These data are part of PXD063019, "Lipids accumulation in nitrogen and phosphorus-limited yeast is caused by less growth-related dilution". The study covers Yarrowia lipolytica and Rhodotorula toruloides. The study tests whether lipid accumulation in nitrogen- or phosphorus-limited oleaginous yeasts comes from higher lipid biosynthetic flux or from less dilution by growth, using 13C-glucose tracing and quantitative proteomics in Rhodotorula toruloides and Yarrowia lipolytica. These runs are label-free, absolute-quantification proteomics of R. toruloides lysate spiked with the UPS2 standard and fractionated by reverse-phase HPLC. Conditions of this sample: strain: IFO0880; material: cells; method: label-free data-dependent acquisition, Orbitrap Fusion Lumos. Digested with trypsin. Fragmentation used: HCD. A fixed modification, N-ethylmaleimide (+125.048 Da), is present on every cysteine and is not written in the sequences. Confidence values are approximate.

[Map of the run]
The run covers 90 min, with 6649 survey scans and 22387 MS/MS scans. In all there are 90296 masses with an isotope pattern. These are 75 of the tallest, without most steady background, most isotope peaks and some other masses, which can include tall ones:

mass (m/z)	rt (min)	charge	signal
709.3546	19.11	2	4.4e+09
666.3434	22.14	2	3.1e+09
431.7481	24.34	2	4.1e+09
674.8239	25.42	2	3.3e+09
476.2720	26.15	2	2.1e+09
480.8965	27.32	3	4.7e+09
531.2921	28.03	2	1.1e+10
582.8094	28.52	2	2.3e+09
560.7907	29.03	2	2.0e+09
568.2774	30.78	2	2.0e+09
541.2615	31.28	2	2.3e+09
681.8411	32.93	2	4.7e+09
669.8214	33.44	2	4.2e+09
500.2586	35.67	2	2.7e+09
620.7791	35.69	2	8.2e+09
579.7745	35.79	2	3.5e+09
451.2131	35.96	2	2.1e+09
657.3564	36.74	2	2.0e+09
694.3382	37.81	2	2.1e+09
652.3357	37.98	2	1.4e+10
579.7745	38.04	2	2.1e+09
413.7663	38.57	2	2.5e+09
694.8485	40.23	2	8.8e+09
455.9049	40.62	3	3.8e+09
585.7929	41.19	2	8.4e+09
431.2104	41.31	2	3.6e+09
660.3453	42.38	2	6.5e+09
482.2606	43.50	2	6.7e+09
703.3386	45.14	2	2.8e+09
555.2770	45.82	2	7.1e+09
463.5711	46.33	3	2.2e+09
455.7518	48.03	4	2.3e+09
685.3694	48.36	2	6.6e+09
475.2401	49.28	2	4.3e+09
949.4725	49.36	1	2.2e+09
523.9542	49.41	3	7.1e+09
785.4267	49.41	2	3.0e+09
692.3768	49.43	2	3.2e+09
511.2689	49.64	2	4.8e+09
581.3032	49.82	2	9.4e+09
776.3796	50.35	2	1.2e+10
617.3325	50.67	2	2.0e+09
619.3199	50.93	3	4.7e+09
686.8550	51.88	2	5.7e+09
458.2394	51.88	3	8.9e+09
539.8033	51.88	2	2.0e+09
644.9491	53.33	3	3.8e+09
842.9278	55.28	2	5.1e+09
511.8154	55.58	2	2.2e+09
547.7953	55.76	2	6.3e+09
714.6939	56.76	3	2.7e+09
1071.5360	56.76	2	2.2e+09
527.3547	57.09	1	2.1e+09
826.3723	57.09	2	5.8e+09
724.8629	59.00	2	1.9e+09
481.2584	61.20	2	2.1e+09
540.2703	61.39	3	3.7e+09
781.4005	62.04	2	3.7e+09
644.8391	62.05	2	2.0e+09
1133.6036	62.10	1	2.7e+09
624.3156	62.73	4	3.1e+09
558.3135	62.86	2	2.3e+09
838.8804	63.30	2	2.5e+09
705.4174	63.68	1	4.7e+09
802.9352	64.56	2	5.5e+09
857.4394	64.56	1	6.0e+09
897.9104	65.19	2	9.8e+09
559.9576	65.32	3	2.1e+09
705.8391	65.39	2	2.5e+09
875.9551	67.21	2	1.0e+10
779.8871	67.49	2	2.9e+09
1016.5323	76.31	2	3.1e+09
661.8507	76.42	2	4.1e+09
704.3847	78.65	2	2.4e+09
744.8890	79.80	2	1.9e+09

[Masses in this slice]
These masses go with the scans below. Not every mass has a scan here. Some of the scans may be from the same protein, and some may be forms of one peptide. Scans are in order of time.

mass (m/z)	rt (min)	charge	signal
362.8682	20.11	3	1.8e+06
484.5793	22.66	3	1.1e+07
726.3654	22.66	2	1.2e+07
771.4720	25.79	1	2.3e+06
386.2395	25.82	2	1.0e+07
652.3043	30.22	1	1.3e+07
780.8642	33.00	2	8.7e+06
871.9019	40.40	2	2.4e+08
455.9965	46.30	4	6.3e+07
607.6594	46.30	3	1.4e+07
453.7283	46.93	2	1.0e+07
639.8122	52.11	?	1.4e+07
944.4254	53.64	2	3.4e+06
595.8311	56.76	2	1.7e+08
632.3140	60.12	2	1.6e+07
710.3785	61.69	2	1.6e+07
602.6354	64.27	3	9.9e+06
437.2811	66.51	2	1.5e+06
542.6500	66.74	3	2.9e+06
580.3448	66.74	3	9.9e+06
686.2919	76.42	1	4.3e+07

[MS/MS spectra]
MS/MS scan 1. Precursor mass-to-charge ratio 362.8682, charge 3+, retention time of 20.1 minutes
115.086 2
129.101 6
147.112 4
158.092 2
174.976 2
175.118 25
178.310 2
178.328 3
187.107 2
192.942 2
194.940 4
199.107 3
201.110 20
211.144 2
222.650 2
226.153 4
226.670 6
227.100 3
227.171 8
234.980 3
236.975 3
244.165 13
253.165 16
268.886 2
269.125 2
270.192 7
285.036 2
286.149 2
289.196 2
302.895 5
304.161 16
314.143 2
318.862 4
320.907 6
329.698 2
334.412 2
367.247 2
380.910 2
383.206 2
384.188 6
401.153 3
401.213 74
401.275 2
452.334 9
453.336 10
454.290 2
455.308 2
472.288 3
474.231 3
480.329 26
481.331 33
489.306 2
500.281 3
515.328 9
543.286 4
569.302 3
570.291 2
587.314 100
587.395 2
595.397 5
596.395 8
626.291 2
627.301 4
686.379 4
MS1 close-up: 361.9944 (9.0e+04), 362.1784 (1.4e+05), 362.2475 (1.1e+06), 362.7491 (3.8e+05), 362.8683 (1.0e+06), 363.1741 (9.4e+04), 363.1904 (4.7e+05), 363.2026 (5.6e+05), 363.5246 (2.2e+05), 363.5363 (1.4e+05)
What each peak is:
y1 +R	175.118
y2 +E	304.161
y3 +P	401.213
y3++	201.110
y4 +V	500.281
b2 +IR	270.192
b4 +TT	472.288
b5 +D	587.314
b6 +V	686.379
y1-NH3	158.092
y2-H2O	286.149
y3-H2O	383.206
y3-NH3	384.188
b2-NH3	253.165
b5-H2O	569.302
b5-NH3	570.291
internal-PE-CO	199.107
internal-PE	227.100
internal-RTTD	474.231
Putative peptide: IRTTDVPER
Estimated confidence: 99%

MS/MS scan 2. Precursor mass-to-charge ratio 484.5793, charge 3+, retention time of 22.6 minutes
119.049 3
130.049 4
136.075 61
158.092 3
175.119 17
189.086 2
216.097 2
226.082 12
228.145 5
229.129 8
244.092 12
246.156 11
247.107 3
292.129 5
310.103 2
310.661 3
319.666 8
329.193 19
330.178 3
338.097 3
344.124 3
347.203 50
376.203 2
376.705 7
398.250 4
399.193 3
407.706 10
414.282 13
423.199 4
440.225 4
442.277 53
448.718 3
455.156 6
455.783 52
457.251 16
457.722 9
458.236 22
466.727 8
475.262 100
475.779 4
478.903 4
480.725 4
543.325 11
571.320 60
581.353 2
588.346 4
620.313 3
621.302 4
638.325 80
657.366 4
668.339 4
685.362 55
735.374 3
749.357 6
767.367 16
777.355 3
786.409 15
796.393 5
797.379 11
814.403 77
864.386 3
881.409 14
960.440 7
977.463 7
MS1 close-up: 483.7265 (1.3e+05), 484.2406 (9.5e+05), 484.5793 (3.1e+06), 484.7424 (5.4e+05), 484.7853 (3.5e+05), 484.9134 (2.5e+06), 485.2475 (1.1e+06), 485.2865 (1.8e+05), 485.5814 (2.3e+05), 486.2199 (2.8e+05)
What each peak is:
y1 +R	175.119
y2 +A	246.156
y3 +T	347.203
y4 +Q	475.262
y5 +Y	638.325
y5++	319.666
y6 +E	767.367
y7 +N	881.409
b2 +RA	228.145
b3 +T	329.193
b4 +I	442.277
b5 +E	571.320
b6 +N	685.362
b7 +E	814.403
b7++	407.706
b8 +Y	977.463
y1-NH3	158.092
y2-NH3	229.129
y3-NH3	330.178
y4-H2O	457.251
y4-NH3	458.236
y5-H2O	620.313
y5-NH3	621.302
y5-H2O++	310.661
y6-H2O	749.357
y7-NH3	864.386
b6-NH3	668.339
b7-H2O	796.393
b7-NH3	797.379
b7-NH3++	399.193
b8-NH3	960.440
b8-NH3++	480.725
a4	414.282
a5	543.325
a6	657.366
a7	786.409
prec-NH3+++	478.903
internal-EN-CO	216.097
internal-EN-H2O	226.082
internal-EN	244.092
internal-YQ	292.129
immonium Y	136.075
Putative peptide: RATIENEYQTAR
Estimated confidence: 99%

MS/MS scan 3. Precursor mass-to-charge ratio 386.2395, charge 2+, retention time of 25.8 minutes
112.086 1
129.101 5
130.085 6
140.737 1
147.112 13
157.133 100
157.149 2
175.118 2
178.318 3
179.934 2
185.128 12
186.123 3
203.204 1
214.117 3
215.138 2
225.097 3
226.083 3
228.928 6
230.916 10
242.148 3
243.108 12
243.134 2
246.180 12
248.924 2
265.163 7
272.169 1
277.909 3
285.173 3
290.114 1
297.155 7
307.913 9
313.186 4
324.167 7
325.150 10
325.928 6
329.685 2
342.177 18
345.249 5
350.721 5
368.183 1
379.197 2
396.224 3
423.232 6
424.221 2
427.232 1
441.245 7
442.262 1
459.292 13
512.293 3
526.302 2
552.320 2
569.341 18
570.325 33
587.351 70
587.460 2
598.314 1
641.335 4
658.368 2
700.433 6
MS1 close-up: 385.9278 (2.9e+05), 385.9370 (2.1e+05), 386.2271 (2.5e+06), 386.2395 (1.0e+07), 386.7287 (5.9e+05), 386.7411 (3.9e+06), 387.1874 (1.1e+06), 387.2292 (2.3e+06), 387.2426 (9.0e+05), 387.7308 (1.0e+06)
What each peak is:
y1 +K	147.112
y2 +V	246.180
y3 +V	345.249
y4 +N	459.292
y5 +Q	587.351
y6 +I	700.433
y6++	350.721
b2 +AI	185.128
b3 +Q	313.186
b4 +N	427.232
b5 +V	526.302
y1-H2O	129.101
y1-NH3	130.085
y4-NH3	442.262
y5-NH3	570.325
a2	157.133
internal-NV-CO	186.123
internal-NV	214.117
internal-IQ	242.148
internal-QN	243.108
internal-QNV	342.177
internal-QNVV	441.245
Putative peptide: AIQNVVK
Estimated confidence: 99%

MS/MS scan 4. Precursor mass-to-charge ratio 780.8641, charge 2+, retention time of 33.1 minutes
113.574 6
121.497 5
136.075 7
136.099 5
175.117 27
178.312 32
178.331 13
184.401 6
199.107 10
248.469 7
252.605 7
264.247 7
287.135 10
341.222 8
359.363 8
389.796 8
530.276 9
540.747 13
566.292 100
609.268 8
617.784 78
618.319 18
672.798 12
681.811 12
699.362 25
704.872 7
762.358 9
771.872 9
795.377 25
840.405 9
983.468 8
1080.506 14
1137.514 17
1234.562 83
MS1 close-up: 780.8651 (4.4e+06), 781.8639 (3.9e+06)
What each peak is:
y1 +R	175.117
y9	795.377
y12 +PGM	1080.506
y12++	540.747
y13 +G	1137.514
y14 +P	1234.562
y14++	617.784
y15++ +Q	681.811
b2 +TP	199.107
y14-NH3++	609.268
y15-H2O++	672.798
prec-H2O++	771.872
internal-GAGT	287.135
immonium Y	136.075
Putative peptide: TPQPGPGMGAGTGYGGR
Estimated confidence: 90%

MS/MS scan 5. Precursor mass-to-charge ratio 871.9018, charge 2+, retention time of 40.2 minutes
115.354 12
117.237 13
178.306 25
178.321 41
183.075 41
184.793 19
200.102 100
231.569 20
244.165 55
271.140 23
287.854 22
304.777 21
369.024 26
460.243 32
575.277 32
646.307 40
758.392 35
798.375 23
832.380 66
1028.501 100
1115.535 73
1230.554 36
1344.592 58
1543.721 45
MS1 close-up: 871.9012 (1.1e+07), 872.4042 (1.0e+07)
What each peak is:
y2 +PK	244.165
y4 +SE	460.243
y5 +D	575.277
y6 +A	646.307
y7 +W	832.380
y9 +PV	1028.501
y10 +S	1115.535
y11 +D	1230.554
y12 +N	1344.592
y14 +AQ	1543.721
b2 +AQ	200.102
b3 +A	271.140
b2-NH3	183.075
Putative peptide: AQAQNDSPVWADSEPK
Estimated confidence: 99%

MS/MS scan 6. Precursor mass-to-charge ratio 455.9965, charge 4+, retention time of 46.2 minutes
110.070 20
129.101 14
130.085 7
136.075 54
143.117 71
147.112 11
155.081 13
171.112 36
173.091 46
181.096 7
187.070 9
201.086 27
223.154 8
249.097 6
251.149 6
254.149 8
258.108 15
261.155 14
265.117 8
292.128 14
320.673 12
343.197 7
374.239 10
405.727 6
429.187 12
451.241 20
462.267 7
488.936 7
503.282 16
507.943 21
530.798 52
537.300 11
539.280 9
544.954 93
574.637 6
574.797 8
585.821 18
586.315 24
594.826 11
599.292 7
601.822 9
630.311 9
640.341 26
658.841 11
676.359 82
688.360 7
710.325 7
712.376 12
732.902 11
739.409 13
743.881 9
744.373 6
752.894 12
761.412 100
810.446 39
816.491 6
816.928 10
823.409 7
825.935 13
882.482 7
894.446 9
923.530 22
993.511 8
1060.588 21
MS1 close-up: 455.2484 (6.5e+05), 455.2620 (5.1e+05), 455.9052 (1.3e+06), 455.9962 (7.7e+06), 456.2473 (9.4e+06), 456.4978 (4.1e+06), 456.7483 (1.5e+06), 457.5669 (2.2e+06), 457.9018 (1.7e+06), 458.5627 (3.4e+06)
What each peak is:
y1 +K	147.112
y2 +N	261.155
y3 +L	374.239
y4 +E	503.282
y5 +H	640.341
y5++	320.673
y6 +V	739.409
y7 +A	810.446
y7++	405.727
y8 +I	923.530
y8++	462.267
y9 +H	1060.588
y9++	530.798
y10++ +Q	594.826
y11++ +Y	676.359
y11+++	451.241
y12++ +I	732.902
y12+++	488.936
y13++ +G	761.412
y13+++	507.943
y14++ +E	825.935
y15+++ +A	574.637
b2 +VA	171.112
y1-H2O	129.101
y1-NH3	130.085
y10-H2O++	585.821
y10-NH3++	586.315
y13-NH3++	752.894
y14-H2O++	816.928
b9-H2O	993.511
a2	143.117
internal-AE-CO	173.091
internal-EG	187.070
internal-AE	201.086
internal-HI-CO	223.154
internal-HI	251.149
internal-AEG	258.108
internal-YQ	292.128
internal-YQH	429.187
immonium H	110.070
immonium Y	136.075
Putative peptide: VAEGIYQHIAVHELNK
Estimated confidence: 99%

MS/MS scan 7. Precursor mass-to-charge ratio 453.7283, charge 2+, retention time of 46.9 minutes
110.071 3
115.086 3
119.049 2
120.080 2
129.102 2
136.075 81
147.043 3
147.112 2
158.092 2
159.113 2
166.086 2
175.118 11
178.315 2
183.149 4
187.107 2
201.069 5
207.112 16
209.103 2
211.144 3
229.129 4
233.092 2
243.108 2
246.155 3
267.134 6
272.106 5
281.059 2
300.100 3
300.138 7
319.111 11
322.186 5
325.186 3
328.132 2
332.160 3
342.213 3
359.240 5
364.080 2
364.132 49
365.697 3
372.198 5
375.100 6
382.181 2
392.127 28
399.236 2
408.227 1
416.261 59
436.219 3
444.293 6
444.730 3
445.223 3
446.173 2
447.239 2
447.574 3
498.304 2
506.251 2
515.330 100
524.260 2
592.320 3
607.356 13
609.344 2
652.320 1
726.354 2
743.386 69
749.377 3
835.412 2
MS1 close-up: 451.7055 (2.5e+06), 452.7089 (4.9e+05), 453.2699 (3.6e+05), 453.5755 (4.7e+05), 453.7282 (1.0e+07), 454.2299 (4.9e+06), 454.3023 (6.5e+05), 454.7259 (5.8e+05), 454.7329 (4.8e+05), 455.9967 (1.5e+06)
What each peak is:
y1 +R	175.118
y2 +A	246.155
y3 +L	359.240
y4 +G	416.261
y5 +V	515.330
y6 +C	743.386
y6++	372.198
b2 +YC	392.127
y1-NH3	158.092
y2-NH3	229.129
y3-NH3	342.213
y4-NH3	399.236
y5-NH3	498.304
y6-NH3	726.354
a2	364.132
internal-CV-CO	300.138
internal-CV	328.132
immonium Y	136.075
Putative peptide: YCVGLAR
Estimated confidence: 99%

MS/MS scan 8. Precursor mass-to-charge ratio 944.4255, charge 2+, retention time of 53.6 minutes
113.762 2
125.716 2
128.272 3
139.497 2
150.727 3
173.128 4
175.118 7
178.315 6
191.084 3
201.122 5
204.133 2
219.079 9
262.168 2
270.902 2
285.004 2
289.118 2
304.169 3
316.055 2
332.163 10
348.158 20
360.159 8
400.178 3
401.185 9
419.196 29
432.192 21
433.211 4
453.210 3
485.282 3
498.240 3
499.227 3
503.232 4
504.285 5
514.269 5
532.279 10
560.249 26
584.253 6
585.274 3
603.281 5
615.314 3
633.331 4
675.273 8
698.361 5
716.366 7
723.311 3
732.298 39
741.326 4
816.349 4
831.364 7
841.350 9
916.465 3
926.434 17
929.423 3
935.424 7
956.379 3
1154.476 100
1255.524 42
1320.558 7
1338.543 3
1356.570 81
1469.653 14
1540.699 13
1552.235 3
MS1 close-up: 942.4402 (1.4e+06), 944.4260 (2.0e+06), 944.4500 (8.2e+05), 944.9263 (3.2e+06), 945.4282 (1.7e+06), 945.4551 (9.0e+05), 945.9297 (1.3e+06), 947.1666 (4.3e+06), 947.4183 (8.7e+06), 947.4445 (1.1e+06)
What each peak is:
y1 +R	175.118
y3 +YD	453.210
y4 +M	584.253
y6 +QE	841.350
y7 +D	956.379
y9 +PT	1154.476
y10 +T	1255.524
y11 +T	1356.570
y12 +L	1469.653
y13 +A	1540.699
b2 +SI	201.122
b3 +M[+15.9949]	348.158
b4 +A	419.196
b5 +L	532.279
b6 +T	633.331
y11-H2O	1338.543
b4-H2O	401.185
b5-H2O	514.269
b6-H2O	615.314
b7-H2O	716.366
a2	173.128
a5	504.285
prec-H2O++	935.424
internal-M[+15.9949]A-CO	191.084
internal-M[+15.9949]A	219.079
internal-IM[+15.9949]A	332.163
internal-M[+15.9949]ALT	433.211
Putative peptide: SIM[+15.9949]ALTTPTDQEMYDR
Estimated confidence: 99%

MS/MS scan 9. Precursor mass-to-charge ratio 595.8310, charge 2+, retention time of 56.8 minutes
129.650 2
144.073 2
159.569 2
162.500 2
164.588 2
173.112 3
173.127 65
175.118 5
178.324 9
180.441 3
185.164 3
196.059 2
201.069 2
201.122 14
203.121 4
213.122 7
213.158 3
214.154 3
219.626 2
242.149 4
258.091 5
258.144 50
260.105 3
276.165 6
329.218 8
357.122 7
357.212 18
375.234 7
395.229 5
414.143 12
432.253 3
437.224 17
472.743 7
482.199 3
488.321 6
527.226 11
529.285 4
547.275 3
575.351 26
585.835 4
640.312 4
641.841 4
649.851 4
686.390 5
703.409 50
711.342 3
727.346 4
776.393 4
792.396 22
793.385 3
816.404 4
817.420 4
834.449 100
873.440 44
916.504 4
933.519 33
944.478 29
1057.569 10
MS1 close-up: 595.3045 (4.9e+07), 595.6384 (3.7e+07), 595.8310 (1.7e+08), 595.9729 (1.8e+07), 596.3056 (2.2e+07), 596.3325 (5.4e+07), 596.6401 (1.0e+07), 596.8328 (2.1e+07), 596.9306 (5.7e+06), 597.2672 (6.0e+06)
What each peak is:
y1 +R	175.118
y2 +T	276.165
y3 +V	375.234
y4 +I	488.321
y5 +S	575.351
y6 +Q	703.409
y7 +M	834.449
y8 +V	933.519
b3 +SGL	258.144
b4 +V	357.212
y6-NH3	686.390
y7-NH3	817.420
a4	329.218
internal-LV-CO	185.164
internal-LV	213.158
internal-MQ	260.105
Putative peptide: SGLVMQSIVTR
Estimated confidence: 99%
Likely also present: SLGCQLIAPSAADREK [z=3] - b2 201.122, y3 432.253, b6 727.346, y7 776.393, y8 873.440, y9 944.478, y10 1057.569

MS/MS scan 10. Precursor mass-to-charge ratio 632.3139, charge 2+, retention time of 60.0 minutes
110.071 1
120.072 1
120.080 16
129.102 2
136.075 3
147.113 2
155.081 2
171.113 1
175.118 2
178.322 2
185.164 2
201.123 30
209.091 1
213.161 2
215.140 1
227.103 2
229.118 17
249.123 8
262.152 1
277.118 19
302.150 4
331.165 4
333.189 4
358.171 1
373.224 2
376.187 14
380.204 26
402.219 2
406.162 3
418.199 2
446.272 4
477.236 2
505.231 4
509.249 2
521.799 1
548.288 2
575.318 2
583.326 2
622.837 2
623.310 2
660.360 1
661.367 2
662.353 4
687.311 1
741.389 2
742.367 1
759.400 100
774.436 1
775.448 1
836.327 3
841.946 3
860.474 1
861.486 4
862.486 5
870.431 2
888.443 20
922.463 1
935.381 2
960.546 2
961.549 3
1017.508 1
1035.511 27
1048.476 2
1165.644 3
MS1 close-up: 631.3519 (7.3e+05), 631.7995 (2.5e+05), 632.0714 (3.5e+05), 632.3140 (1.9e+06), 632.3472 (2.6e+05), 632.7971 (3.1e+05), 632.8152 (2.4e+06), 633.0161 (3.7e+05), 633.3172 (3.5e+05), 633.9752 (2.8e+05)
What each peak is:
y1 +R	175.118
y2 +S	262.152
y3 +A	333.189
y4 +I	446.272
y5 +E	575.318
y6 +S	662.353
y7 +P	759.400
y7++	380.204
y8 +E	888.443
y9 +F	1035.511
b2 +DI	229.118
b3 +F	376.187
b4 +E	505.231
y7-H2O	741.389
y7-NH3	742.367
y8-H2O	870.431
y9-H2O	1017.508
y9-H2O++	509.249
a2	201.123
a4	477.236
prec-H2O++	623.310
internal-EP-H2O	209.091
internal-EP	227.103
internal-FE-CO	249.123
internal-FE	277.118
immonium F	120.080
Putative peptide: DIFEPSEIASR
Estimated confidence: 99%

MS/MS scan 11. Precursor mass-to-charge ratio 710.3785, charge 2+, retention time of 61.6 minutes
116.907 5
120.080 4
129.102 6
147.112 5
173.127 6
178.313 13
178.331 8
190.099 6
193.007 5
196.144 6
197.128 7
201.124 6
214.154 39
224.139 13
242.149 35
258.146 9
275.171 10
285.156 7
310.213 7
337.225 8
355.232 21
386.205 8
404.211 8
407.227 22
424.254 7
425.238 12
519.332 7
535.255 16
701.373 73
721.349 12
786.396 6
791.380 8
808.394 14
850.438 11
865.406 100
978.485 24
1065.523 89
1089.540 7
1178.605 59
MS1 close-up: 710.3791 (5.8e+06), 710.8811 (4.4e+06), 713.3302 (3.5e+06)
What each peak is:
y1 +K	147.112
y2 +Q	275.171
y3 +E	404.211
y4 +M	535.255
y6 +SV	721.349
y7 +S	808.394
y8 +G	865.406
y9 +L	978.485
y10 +S	1065.523
y11 +I	1178.605
b2 +QL	242.149
b3 +I	355.232
y1-H2O	129.102
y2-NH3	258.146
y3-H2O	386.205
b2-H2O	224.139
b3-H2O	337.225
b4-H2O	424.254
b4-NH3	425.238
a2	214.154
prec-H2O++	701.373
internal-IS-CO	173.127
internal-IS	201.124
Putative peptide: QLISLGSSVMEQK
Estimated confidence: 99%

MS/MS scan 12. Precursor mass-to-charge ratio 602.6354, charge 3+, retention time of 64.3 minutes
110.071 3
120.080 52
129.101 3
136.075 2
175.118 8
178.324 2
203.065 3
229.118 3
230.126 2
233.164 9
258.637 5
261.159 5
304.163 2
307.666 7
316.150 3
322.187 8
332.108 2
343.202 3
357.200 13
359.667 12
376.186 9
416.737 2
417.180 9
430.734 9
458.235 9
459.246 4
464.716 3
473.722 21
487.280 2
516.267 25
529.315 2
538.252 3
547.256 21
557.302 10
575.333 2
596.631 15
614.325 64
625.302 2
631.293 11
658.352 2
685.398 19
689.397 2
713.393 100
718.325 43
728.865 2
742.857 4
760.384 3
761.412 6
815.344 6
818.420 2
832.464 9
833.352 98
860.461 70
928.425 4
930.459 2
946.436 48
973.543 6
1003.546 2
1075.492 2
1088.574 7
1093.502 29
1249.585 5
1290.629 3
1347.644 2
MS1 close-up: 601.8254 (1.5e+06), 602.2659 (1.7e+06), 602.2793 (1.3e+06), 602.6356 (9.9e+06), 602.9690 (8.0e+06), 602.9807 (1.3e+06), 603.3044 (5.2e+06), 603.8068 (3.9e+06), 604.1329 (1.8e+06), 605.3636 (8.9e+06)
What each peak is:
y1 +R	175.118
y2 +F	322.187
y3 +H	459.246
y3++	230.126
y4 +G	516.267
y4++	258.637
y5 +D	631.293
y5++	316.150
y6 +S	718.325
y6++	359.667
y7 +D	833.352
y7++	417.180
y8 +L	946.436
y8++	473.722
y9 +F	1093.502
y9++	547.256
y11 +GV	1249.585
y11++	625.302
b4	458.235
b5 +V	557.302
b6 +G	614.325
b6++	307.666
b7 +V	713.393
b7++	357.200
b8 +F	860.461
b8++	430.734
b9 +L	973.543
b9++	487.280
b10 +D	1088.574
b12 +SD	1290.629
b13 +G	1347.644
b14++ +H	742.857
y7-H2O	815.344
y8-H2O	928.425
y8-H2O++	464.716
y9-H2O	1075.492
y9-H2O++	538.252
a7	685.398
a8	832.464
prec-H2O+++	596.631
internal-DS	203.065
internal-LD	229.118
internal-FL-CO	233.164
internal-FL	261.159
internal-GVF	304.163
internal-FLD	376.186
immonium H	110.071
immonium F	120.080
Putative peptide: RDSVVGVFLDSDGHFR
Estimated confidence: 99%

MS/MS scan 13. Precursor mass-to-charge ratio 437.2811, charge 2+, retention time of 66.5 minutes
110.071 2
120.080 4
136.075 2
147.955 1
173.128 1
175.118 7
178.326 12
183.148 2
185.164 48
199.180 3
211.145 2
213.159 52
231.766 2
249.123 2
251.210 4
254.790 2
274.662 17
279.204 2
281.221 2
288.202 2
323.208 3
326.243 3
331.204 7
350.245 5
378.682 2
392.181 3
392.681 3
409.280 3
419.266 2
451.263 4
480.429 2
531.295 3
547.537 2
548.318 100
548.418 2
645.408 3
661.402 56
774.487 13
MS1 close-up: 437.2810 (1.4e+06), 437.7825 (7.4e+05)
What each peak is:
y1 +R	175.118
y2 +L	288.202
y3 +Y	451.263
y4 +P	548.318
y4++	274.662
y5 +L	661.402
y5++	331.204
y6 +L	774.487
b2 +VL	213.159
b3 +L	326.243
y4-NH3	531.295
a2	185.164
internal-LP-CO	183.148
internal-LP	211.145
immonium Y	136.075
Putative peptide: VLLPYLR
Estimated confidence: 99%

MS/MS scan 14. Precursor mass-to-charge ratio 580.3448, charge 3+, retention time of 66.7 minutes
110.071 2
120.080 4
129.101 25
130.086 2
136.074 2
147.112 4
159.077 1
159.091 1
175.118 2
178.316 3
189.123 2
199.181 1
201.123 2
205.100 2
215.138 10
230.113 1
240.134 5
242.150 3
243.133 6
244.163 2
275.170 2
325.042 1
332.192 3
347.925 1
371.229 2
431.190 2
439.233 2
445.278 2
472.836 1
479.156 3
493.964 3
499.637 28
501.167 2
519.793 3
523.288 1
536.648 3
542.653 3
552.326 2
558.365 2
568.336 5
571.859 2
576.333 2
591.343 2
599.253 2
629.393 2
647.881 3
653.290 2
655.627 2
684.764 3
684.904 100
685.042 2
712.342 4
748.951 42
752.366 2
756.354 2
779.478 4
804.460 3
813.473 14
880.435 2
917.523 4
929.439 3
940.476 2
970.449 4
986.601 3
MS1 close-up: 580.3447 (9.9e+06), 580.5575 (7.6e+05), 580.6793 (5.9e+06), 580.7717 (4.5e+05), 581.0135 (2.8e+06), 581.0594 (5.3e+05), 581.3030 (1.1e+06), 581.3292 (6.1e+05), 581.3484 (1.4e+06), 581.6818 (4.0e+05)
What each peak is:
y1 +K	147.112
y3 +GA	275.170
y4 +G	332.192
y5 +L	445.278
y6 +I	558.365
y7 +A	629.393
y10 +PFL	986.601
y11++ +R	571.859
y13++ +PE	684.904
y14++ +K	748.951
y14+++	499.637
y15++ +E	813.473
y15+++	542.653
b2 +LE	243.133
b3 +K	371.229
b10++	591.343
b11++ +I	647.881
y1-H2O	129.101
y1-NH3	130.086
y2-NH3	201.123
y15-H2O++	804.460
a2	215.138
immonium F	120.080
Putative peptide: LEKPERPFLAILGGAK
Estimated confidence: 99%

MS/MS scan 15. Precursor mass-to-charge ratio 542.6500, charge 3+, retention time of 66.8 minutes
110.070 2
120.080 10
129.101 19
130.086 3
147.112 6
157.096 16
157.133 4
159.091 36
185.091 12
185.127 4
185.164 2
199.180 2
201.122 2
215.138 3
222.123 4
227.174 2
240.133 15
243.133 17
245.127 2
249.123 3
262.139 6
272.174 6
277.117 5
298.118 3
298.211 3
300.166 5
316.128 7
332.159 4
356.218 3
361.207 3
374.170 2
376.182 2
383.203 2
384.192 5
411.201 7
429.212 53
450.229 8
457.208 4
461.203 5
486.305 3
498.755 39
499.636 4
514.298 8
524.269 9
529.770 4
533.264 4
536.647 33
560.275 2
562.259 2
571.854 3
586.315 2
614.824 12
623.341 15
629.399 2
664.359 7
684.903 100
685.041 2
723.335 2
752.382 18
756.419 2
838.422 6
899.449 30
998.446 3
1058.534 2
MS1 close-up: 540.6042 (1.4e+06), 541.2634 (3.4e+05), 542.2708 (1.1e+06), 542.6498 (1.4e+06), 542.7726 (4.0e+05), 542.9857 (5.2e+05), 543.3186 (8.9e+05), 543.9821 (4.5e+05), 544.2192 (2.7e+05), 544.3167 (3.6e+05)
What each peak is:
y1 +K	147.112
y7	629.399
y11++	571.854
y13++ +PE	684.903
y14+++ +K	499.636
y1-H2O	129.101
y1-NH3	130.086
y2-NH3	201.122
b2-H2O	240.133
prec-H2O+++	536.647
internal-LAI	298.211
internal-PER	383.203
immonium F	120.080
Putative peptide: EKPERPFLAILGGAK
Estimated confidence: 40%

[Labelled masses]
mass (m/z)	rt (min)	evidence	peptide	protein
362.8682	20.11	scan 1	IRTTDVPER	Transcription elongation factor SPT6 (A0A0K3CCM4)
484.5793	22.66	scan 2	RATIENEYQTAR	Transcription elongation factor SPT6 (A0A0K3CCM4)
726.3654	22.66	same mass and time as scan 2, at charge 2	RATIENEYQTAR	Transcription elongation factor SPT6 (A0A0K3CCM4)
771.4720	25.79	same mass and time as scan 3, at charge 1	AIQNVVK	Transcription elongation factor SPT6 (A0A0K3CCM4)
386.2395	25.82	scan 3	AIQNVVK	Transcription elongation factor SPT6 (A0A0K3CCM4)
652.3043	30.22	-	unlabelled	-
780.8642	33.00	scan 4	TPQPGPGMGAGTGYGGR	Transcription elongation factor SPT6 (A0A0K3CCM4)
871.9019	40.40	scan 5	AQAQNDSPVWADSEPK	BY PROTMAP: gi|472581858|gb|EMS19573.1| cytochrome b mrna processing protein, CBP4 [Rhodosporidium toruloides NP11] gi|647402597|emb|CDR48830.1| RHTO0S20e02300g1_1 [Rhodosporidium toruloides] (A0A0K3CUK6)
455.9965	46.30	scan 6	VAEGIYQHIAVHELNK	Transcription elongation factor SPT6 (A0A0K3CCM4)
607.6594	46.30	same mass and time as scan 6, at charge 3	VAEGIYQHIAVHELNK	Transcription elongation factor SPT6 (A0A0K3CCM4)
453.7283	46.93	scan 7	YCVGLAR	Transcription elongation factor SPT6 (A0A0K3CCM4)
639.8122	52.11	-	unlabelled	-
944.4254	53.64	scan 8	SIM[+15.9949]ALTTPTDQEMYDR	BY PROTMAP: gi|472581858|gb|EMS19573.1| cytochrome b mrna processing protein, CBP4 [Rhodosporidium toruloides NP11] gi|647402597|emb|CDR48830.1| RHTO0S20e02300g1_1 [Rhodosporidium toruloides] (A0A0K3CUK6)
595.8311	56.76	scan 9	SGLVMQSIVTR	Transcription elongation factor SPT6 (A0A0K3CCM4)
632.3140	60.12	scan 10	DIFEPSEIASR	Transcription elongation factor SPT6 (A0A0K3CCM4)
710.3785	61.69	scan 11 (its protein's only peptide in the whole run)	QLISLGSSVMEQK	Ataxin-10 homolog (A0A0K3C7T0) (rests on one peptide)
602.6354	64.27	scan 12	RDSVVGVFLDSDGHFR	Transcription elongation factor SPT6 (A0A0K3CCM4)
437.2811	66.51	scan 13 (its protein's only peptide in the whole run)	VLLPYLR	WD repeat protein YBl104C-like protein (A0A511KNH1) (rests on one peptide)
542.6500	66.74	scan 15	EKPERPFLAILGGAK (only a guess)	Phosphoglycerate kinase (A0A061BI85), if the peptide is right
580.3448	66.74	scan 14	LEKPERPFLAILGGAK	Phosphoglycerate kinase (A0A061BI85)
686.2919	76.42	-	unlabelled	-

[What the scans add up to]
- Scans 1, 2, 3, 4, 6, 7, 9, 10 and 12: 9 peptides of Transcription elongation factor SPT6 (FGENESH: predicted gene_3.629, A0A0K3CCM4). These scans cover residues 251-261, 270-278, 344-350, 492-503, 756-771, 892-898, 992-1002, 1305-1320 and 1511-1527 of its 1558 residues.
- Scans 5 and 8: 2 peptides of BY PROTMAP: gi|472581858|gb|EMS19573.1| cytochrome b mrna processing protein, CBP4 [Rhodosporidium toruloides NP11] gi|647402597|emb|CDR48830.1| RHTO0S20e02300g1_1 [Rhodosporidium toruloides] (FGENESH: predicted gene_15.98, A0A0K3CUK6). These scans cover residues 23-38 and 74-89 of its 90 residues.